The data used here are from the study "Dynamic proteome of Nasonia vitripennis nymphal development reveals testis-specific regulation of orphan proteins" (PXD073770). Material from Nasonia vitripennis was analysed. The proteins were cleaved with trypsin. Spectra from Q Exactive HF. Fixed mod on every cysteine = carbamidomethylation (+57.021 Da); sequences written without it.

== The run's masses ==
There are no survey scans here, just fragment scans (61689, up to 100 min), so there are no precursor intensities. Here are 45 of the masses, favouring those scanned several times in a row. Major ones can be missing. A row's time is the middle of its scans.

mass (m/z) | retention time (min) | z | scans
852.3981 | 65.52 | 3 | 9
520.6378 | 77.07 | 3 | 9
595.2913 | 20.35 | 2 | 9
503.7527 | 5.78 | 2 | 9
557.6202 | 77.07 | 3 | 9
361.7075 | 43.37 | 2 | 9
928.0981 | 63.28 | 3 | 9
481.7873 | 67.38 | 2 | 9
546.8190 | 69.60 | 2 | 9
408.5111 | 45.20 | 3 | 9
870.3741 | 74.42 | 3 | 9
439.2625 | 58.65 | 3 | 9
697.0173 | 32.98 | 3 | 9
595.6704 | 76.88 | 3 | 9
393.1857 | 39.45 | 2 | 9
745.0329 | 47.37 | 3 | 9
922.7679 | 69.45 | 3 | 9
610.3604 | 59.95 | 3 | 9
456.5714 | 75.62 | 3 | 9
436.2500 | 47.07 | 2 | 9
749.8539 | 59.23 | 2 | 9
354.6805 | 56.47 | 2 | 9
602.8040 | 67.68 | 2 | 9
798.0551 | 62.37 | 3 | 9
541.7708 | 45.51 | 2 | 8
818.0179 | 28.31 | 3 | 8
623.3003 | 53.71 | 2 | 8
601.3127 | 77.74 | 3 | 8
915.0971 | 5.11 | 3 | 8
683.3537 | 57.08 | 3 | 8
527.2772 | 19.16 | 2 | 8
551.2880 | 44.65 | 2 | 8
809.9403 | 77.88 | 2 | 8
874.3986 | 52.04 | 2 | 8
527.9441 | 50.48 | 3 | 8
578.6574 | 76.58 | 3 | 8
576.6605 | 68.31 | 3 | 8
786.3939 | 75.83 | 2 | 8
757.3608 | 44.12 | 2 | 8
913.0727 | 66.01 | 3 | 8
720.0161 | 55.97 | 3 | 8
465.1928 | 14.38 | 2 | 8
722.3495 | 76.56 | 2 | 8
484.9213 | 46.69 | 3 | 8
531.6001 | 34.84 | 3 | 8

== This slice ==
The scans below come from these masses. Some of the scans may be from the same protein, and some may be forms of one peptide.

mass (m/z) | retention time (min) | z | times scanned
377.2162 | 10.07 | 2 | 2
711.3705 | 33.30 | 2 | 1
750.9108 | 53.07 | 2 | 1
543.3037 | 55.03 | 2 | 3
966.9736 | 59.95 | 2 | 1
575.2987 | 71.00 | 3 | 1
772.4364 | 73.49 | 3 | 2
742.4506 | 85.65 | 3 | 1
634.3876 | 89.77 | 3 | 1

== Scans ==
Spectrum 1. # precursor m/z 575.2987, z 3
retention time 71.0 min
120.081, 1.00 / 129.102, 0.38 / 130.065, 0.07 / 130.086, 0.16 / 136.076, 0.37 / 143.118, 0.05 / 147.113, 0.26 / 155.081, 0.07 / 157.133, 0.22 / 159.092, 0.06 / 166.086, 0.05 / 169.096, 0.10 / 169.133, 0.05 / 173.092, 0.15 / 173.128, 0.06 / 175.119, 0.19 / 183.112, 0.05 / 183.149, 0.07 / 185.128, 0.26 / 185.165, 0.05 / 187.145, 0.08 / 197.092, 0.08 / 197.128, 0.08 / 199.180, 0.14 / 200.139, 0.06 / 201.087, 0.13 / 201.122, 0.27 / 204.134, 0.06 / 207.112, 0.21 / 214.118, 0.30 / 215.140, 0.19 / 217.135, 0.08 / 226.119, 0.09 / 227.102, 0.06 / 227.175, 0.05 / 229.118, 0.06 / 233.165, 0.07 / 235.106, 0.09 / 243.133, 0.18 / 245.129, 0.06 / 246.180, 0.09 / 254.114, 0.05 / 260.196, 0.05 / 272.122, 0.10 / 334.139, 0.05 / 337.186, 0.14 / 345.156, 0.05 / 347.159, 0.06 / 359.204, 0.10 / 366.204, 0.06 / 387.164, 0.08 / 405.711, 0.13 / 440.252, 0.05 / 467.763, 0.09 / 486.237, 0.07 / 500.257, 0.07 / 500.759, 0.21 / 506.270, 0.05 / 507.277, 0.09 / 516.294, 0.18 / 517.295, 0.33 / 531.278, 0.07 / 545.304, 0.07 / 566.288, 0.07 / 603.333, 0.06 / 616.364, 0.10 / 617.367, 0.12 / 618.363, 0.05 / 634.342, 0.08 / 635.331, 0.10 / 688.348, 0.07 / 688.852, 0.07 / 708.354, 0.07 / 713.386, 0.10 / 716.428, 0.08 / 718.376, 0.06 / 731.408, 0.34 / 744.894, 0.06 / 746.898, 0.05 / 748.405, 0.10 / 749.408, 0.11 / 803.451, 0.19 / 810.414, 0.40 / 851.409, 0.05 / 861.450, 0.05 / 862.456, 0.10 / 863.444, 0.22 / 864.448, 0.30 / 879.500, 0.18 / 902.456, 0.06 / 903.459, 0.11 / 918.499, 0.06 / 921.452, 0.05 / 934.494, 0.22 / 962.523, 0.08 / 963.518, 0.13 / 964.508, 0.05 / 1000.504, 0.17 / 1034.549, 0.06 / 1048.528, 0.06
Proposed sequence: SFIGEFYPDKLGPPR picked at isotope +1 [25%] / anything else [75%]
Marked peaks:
imm. F	120.081
imm. Y	136.076
y1	175.119
a2	207.112
b2	235.106
y8(2+)	440.252
y12(2+)	688.348
y12(2+) isotope	688.852
y13(2+)	744.894
y8	879.500

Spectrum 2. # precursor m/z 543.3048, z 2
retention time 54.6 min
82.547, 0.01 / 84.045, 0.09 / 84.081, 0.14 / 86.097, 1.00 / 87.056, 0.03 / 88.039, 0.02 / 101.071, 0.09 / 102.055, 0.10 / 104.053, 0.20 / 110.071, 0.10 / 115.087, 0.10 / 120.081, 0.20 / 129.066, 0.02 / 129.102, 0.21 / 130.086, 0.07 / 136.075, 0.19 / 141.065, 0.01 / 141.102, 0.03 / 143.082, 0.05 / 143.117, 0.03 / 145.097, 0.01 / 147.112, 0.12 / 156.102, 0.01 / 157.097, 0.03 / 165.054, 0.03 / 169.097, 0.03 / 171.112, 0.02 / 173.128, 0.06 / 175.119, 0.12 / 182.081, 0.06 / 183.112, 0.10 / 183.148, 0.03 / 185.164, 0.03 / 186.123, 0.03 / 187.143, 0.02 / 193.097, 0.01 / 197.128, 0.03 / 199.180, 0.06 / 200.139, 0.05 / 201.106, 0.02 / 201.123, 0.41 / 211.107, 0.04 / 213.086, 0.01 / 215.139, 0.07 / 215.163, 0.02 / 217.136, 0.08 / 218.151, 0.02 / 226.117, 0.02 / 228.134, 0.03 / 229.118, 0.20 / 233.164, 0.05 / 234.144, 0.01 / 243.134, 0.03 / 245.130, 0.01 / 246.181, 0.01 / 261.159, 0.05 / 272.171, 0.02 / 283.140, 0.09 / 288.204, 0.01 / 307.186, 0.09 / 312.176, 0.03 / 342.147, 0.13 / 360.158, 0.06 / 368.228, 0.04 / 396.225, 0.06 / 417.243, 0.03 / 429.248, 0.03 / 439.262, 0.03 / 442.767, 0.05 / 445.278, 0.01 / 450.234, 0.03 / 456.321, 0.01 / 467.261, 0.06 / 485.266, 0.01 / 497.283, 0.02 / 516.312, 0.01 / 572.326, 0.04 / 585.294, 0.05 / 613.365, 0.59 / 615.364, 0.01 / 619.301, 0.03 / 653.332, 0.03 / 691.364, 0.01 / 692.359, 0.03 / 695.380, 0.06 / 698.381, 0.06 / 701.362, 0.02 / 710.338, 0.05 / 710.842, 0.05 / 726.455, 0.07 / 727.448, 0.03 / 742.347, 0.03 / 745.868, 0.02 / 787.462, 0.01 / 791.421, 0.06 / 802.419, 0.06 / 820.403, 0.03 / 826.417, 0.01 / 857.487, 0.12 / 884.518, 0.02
Proposed sequence: EVMLPANLAK [99%]
Marked peaks:
imm. E-18	84.045
imm. K-17	84.081
imm. L/I	86.097
imm. N	87.056
a1	102.055
imm. M	104.053
y1-18	129.102
y1-17	130.086
internal-PA-28	141.102
y1	147.112
internal-PA	169.097
y2-18	200.139
a2	201.123
b2-18	211.107
internal-ML-28	217.136
y2	218.151
internal-NL	228.134
b2	229.118
internal-ML	245.130
internal-PAN	283.140
y6(2+)	307.186
b3-18	342.147
b3	360.158
internal-LPAN	396.225
y8(2+)	429.248
y4	445.278
internal-PANLA	467.261
y5	516.312
y6	613.365
y7	726.455
y8	857.487
Likely also present: LRADELLEEQSLSK (3+, m/z 544.29): y2 234.144, b5 585.294, y6 691.364, b6 698.381, y7 820.403

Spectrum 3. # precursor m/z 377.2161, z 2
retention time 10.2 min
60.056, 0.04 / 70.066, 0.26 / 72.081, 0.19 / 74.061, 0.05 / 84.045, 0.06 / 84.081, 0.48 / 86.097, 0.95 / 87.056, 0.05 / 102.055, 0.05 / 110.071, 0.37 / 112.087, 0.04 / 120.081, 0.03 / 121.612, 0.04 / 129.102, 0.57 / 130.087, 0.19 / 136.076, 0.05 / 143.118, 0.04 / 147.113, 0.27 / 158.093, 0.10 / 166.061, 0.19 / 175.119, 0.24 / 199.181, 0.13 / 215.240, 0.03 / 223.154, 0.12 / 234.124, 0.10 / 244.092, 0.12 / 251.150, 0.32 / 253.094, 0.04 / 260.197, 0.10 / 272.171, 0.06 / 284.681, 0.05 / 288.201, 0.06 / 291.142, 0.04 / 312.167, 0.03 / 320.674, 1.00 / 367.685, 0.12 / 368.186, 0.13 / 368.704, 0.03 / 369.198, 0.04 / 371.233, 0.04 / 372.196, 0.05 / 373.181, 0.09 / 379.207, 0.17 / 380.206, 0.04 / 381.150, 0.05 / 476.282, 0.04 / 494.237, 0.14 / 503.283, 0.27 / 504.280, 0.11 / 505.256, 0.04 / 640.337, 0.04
Proposed sequence: no peptide assigned

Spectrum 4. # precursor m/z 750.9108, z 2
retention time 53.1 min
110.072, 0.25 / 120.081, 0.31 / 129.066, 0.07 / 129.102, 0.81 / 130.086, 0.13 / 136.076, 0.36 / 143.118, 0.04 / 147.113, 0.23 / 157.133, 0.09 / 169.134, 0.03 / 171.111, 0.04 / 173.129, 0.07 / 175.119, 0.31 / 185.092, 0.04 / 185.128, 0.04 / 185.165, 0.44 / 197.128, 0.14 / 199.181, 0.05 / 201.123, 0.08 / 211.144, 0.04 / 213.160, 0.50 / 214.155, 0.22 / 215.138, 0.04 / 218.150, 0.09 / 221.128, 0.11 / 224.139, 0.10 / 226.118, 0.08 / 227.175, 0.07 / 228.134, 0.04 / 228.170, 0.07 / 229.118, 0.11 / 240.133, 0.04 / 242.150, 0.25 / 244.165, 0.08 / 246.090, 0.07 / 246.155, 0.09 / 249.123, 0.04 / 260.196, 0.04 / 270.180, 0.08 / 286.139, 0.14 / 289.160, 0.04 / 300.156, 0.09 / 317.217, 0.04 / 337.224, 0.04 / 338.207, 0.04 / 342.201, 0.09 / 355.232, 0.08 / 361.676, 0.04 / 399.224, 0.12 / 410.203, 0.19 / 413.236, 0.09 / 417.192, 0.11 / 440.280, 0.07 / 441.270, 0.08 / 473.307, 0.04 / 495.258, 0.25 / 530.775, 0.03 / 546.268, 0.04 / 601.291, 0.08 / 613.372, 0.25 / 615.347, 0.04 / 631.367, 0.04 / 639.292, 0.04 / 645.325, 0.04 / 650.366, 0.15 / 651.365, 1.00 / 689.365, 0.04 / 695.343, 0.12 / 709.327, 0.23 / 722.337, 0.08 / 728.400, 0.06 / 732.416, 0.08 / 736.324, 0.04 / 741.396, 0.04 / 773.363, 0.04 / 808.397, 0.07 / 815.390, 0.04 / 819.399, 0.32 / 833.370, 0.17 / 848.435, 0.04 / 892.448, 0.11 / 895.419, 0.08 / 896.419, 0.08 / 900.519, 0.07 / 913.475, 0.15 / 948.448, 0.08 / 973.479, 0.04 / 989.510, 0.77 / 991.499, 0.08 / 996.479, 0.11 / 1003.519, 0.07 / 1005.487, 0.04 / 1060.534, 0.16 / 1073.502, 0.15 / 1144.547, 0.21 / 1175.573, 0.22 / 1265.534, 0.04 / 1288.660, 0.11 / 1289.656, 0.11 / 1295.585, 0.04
Proposed sequence: VLLDAPCTGTGVVAK [99%]
Marked peaks:
y1-18	129.102
y1-17	130.086
y1	147.113
a2	185.165
y2-17	201.123
b2	213.160
y2	218.150
internal-VVA	270.180
internal-LDA	300.156
y3	317.217
internal-LLD	342.201
internal-LLDA	413.236
b4	441.270
y5	473.307
y10(2+)	495.258
y11(2+)	530.775
y7-18	613.372
y8	732.416
y9	892.448
y10	989.510
y11	1060.534
y12	1175.573
y13	1288.660
y13 isotope	1289.656

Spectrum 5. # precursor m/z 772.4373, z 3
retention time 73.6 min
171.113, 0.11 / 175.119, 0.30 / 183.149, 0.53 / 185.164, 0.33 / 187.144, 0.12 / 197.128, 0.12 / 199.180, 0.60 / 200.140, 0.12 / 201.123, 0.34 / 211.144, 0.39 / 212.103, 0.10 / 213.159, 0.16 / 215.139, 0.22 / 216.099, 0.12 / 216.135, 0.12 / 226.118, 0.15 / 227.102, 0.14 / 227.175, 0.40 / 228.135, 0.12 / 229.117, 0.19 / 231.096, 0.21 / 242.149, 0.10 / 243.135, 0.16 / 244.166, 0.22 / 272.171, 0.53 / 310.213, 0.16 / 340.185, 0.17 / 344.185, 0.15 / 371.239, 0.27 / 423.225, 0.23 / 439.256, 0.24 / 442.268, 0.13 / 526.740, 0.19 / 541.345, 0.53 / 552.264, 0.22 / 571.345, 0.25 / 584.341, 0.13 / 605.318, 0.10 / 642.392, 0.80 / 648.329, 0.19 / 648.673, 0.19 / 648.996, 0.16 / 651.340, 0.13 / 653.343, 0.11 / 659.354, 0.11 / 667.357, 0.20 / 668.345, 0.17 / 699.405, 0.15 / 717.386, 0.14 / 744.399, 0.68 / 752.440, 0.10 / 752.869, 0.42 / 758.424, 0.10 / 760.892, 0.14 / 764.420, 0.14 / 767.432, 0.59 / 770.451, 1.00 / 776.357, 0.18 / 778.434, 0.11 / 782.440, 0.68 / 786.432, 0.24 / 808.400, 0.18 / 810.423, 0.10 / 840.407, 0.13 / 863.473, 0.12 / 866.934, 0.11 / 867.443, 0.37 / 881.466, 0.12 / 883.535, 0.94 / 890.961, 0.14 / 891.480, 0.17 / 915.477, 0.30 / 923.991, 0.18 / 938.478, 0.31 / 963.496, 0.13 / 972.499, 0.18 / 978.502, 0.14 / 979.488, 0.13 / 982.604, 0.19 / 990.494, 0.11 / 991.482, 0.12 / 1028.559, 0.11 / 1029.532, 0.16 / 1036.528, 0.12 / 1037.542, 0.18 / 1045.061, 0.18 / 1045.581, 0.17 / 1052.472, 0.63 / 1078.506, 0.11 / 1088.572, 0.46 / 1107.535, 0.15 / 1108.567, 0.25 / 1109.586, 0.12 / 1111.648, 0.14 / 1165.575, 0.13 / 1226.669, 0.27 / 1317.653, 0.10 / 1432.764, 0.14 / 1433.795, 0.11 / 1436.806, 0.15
Proposed sequence: LLSKEPNPPIDEVIQTGIVPR [99%]
Marked peaks:
y1	175.119
a2	199.180
b2	227.175
y2	272.171
internal-IVP	310.213
y3	371.239
internal-PPID	423.225
y8(2+)	442.268
y5	541.345
internal-PPIDE	552.264
b5	571.345
y6	642.392
b12(2+)	667.357
y7-18	752.440
y14-18(2+)	758.424
y14(2+)	767.432
y7	770.451
b7	782.440
y8	883.535
y9	982.604
y19(2+)	1045.061
y10	1111.648
y11	1226.669
b13	1432.764
y13	1436.806

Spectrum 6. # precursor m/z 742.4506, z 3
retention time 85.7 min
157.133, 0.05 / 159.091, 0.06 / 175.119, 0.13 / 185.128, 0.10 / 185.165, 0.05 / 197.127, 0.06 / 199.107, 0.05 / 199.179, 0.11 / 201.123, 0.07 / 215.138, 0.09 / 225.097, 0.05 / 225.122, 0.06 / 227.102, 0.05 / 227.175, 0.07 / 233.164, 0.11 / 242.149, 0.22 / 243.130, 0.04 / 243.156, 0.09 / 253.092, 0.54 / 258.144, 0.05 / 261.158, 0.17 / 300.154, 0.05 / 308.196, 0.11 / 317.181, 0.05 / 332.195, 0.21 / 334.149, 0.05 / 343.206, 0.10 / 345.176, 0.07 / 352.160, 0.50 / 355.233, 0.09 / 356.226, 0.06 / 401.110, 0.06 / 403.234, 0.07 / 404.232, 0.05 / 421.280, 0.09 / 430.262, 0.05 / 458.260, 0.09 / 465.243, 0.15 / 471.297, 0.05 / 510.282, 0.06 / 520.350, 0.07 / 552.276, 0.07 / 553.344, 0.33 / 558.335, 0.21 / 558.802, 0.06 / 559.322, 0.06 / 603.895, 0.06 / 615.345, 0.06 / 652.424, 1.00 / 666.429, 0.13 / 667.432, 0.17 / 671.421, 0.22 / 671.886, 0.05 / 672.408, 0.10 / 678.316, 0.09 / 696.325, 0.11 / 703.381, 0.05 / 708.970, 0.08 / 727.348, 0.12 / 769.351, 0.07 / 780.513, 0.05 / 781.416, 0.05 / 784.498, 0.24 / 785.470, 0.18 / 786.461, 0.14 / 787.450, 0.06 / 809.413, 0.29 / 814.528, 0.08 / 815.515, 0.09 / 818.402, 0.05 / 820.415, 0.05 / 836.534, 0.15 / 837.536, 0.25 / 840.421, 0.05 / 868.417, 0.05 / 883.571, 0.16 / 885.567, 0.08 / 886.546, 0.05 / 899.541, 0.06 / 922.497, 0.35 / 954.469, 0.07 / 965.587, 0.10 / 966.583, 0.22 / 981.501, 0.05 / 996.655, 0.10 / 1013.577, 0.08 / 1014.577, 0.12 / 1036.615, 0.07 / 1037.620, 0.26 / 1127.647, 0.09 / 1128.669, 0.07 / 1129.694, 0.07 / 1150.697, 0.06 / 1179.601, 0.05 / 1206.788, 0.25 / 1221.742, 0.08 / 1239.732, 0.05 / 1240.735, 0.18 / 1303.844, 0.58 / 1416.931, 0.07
Proposed sequence: DHVLSSGILPPLLVLLSKPAR [99%]
Marked peaks:
y1	175.119
internal-IL-28	199.179
internal-LS	201.123
a2	225.097
internal-IL	227.175
b2	253.092
internal-SGI	258.144
internal-LPP	308.196
b3-18	334.149
y3	343.206
internal-LSSG	345.176
b3	352.160
internal-ILPP	421.280
b4	465.243
y4	471.297
b10(2+)	510.282
internal-PPLLV	520.350
b5	552.276
y5	558.335
b11(2+)	558.802
y11(2+)	603.895
b12(2+)	615.345
y12(2+)	652.424
y6	671.421
b13(2+)	671.886
b7-18	678.316
b7	696.325
y13(2+)	708.970
a8	781.416
y7	784.498
b8	809.413
y16(2+)	837.536
y8	883.571
b9	922.497
y9	996.655
y11	1206.788
y12	1303.844
y13	1416.931

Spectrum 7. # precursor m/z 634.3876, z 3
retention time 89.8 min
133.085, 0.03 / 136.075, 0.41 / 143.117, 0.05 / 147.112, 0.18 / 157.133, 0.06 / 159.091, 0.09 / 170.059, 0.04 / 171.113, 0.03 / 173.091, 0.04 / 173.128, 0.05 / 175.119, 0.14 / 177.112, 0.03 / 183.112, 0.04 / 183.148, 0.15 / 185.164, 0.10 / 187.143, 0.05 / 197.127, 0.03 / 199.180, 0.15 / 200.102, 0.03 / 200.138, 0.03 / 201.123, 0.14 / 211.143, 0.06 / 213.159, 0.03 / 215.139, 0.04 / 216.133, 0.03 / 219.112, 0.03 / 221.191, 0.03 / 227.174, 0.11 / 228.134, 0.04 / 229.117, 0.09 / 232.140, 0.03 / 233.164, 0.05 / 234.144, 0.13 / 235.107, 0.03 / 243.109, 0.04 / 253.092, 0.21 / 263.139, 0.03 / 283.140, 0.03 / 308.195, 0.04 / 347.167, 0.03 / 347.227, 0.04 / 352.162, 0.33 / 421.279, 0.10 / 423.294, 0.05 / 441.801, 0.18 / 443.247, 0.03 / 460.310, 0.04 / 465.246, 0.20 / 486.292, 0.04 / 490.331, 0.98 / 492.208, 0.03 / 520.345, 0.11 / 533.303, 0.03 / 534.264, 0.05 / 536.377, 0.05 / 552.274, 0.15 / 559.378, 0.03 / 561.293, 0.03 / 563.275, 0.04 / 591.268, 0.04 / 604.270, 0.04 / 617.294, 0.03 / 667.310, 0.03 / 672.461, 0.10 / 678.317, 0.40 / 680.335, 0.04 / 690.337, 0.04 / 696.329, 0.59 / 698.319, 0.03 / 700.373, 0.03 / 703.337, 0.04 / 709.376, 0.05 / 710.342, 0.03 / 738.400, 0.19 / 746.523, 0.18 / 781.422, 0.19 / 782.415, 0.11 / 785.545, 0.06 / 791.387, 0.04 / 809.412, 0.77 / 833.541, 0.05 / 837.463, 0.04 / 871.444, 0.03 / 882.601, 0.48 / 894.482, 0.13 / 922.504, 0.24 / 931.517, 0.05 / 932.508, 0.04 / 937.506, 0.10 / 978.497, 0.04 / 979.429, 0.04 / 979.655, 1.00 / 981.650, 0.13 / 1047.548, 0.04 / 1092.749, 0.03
Compared with scan 6, the neutral mass is about 324.19 Da lighter. The peaks in common include that scan's b2, b3, b4, b5, b7, b8 and b9. Moved by the same mass: that scan's y4 to 147.112 (y1 here), y5 to 234.144 (y2 here), y6 to 347.227 (y3 here), y7 to 460.310 (y4 here), y8 to 559.378 (y5 here).
Proposed sequence: DHVLSSGILPPLLVLLSK [99%]
Marked peaks:
internal-GI-28	143.117
y1	147.112
internal-GI	171.113
internal-LS-28	173.128
internal-LS-18	183.112
internal-LP-28	183.148
internal-VL-28	185.164
internal-IL-28	199.180
internal-LS	201.123
internal-LP	211.143
internal-VL	213.159
y2-18	216.133
internal-IL	227.174
y2	234.144
b2	253.092
internal-LPP	308.195
y3	347.227
b3	352.162
internal-ILPP	421.279
internal-PLLV	423.294
y8(2+)	441.801
y4	460.310
b4	465.246
y9(2+)	490.331
internal-PPLLV	520.345
b5-18	534.264
internal-PLLVL	536.377
b5	552.274
y5	559.378
y6	672.461
b7-18	678.317
b7	696.329
a8	781.422
y7	785.545
b8	809.412
y8	882.601
b9	922.504
y9	979.655
y10	1092.749

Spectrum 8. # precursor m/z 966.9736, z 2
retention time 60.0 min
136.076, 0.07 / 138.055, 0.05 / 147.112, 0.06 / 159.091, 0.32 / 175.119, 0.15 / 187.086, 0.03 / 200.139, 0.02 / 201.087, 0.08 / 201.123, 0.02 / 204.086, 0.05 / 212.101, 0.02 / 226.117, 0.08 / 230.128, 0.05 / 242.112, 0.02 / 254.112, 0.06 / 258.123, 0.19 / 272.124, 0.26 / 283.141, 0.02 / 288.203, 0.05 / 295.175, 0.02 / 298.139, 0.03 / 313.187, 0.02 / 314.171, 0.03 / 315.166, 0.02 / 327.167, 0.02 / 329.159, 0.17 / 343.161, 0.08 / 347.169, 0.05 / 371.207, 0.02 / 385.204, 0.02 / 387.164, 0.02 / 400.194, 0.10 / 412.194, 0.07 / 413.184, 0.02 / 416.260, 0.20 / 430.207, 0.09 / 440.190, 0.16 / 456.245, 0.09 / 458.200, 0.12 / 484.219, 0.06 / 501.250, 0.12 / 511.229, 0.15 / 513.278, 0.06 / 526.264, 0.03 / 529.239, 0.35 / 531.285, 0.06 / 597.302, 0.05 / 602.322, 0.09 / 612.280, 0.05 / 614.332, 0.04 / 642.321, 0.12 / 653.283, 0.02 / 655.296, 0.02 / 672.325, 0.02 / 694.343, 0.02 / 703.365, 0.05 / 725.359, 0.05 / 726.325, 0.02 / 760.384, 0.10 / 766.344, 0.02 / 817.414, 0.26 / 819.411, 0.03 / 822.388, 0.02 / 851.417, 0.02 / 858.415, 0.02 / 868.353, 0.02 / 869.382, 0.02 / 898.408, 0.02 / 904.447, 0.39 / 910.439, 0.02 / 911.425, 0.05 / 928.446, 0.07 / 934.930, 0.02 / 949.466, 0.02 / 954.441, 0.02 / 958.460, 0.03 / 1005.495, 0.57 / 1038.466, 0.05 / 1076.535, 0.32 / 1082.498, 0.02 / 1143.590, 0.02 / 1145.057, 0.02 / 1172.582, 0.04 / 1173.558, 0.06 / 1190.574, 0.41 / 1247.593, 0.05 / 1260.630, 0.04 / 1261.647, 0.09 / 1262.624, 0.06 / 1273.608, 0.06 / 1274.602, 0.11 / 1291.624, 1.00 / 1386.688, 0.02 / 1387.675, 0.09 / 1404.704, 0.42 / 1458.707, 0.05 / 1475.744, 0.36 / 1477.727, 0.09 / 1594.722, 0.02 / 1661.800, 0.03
Proposed sequence: EAAWAITNATSGGTADQIR [99%]
Marked peaks:
imm. W	159.091
y1	175.119
b2	201.087
internal-AW-28	230.128
b3-18	254.112
internal-AW	258.123
b3	272.124
y2	288.203
internal-AAW	329.159
internal-WAI	371.207
internal-AAWA	400.194
y3	416.260
a4	430.207
b4-18	440.190
b4	458.200
b5-18	511.229
y4-18	513.278
b5	529.239
y4	531.285
y5	602.322
a6	614.332
b6	642.321
y14-17(2+)	694.343
y6	703.365
b7-18	725.359
y7	760.384
y8	817.414
y17-17(2+)	858.415
y9	904.447
b9-18	910.439
b9-17	911.425
b9	928.446
p-17(2+)	958.460
y10	1005.495
y11	1076.535
b12	1173.558
y12	1190.574
y13-18	1273.608
y13-17	1274.602
y13	1291.624
y14-18	1386.688
y14-17	1387.675
y14	1404.704
y15-17	1458.707
y15	1475.744
y16	1661.800

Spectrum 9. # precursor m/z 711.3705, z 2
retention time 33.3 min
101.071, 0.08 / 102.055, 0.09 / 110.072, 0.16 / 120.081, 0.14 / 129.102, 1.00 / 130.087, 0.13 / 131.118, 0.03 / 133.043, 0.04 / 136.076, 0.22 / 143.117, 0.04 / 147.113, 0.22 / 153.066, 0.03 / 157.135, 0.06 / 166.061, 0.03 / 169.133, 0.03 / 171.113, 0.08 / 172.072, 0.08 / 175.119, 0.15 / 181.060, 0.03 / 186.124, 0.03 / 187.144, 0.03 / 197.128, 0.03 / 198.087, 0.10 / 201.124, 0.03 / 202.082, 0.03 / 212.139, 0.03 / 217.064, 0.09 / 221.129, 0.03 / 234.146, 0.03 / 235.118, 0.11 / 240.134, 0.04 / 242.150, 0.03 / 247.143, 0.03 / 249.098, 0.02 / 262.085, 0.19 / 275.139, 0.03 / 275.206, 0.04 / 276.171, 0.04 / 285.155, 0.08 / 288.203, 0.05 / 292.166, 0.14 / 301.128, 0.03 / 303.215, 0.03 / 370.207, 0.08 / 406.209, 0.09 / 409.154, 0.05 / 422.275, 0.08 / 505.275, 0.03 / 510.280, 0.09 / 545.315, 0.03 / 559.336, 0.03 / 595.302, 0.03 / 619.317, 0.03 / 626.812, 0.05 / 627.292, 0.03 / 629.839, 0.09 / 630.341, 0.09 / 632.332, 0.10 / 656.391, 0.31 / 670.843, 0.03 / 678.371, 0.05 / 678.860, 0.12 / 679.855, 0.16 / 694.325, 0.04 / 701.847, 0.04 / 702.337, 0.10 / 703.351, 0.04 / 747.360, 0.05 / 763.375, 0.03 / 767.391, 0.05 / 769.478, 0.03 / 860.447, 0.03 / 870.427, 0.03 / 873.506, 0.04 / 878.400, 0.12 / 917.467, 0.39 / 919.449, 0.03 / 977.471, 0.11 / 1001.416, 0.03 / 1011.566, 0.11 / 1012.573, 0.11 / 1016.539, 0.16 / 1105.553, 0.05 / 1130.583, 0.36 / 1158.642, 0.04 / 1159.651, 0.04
Proposed sequence: YKNVGLDSQELR [99%]
Marked peaks:
imm. Q	101.071
imm. E	102.055
imm. Y	136.076
y1	175.119
b2-17	275.139
y2	288.203
b2	292.166
b3	406.209
b4	505.275
y11(2+)	629.839
y11(2+) isotope	630.341
y5	632.332
y6	747.360
y7	860.447
y8	917.467
y9	1016.539
y10	1130.583

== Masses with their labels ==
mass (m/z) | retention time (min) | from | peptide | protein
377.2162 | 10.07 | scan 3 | unknown | -
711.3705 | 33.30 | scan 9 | YKNVGLDSQELR | Importin subunit alpha (A0A7M7G5U8)
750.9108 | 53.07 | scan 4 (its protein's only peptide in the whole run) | VLLDAPCTGTGVVAK | SAM-dependent MTase RsmB/NOP-type domain-containing protein (A0A7M7G9R1) (rests on one peptide)
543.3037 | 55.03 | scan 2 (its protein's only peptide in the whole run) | EVMLPANLAK | RRM domain-containing protein (A0A7M7IPD0) (rests on one peptide)
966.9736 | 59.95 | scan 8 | EAAWAITNATSGGTADQIR | Importin subunit alpha (A0A7M7G5U8)
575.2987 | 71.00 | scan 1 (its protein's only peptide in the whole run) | SFIGEFYPDKLGPPR picked at isotope +1 (only a guess) | Apical junction molecule ajm1 alpha/beta domain-containing protein (A0A7M7Q0J6), if the peptide is right (rests on one peptide)
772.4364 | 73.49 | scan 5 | LLSKEPNPPIDEVIQTGIVPR | Importin subunit alpha (A0A7M7G5U8)
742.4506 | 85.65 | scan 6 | DHVLSSGILPPLLVLLSKPAR | Importin subunit alpha (A0A7M7G5U8)
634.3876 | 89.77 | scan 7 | DHVLSSGILPPLLVLLSK | Importin subunit alpha (A0A7M7G5U8)

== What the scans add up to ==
- Scans 5, 6, 7, 8 and 9: 5 peptides of Importin subunit alpha (100115840, A0A7M7G5U8). These scans cover residues 11-22, 101-121, 196-216 and 390-408 of its 531 residues.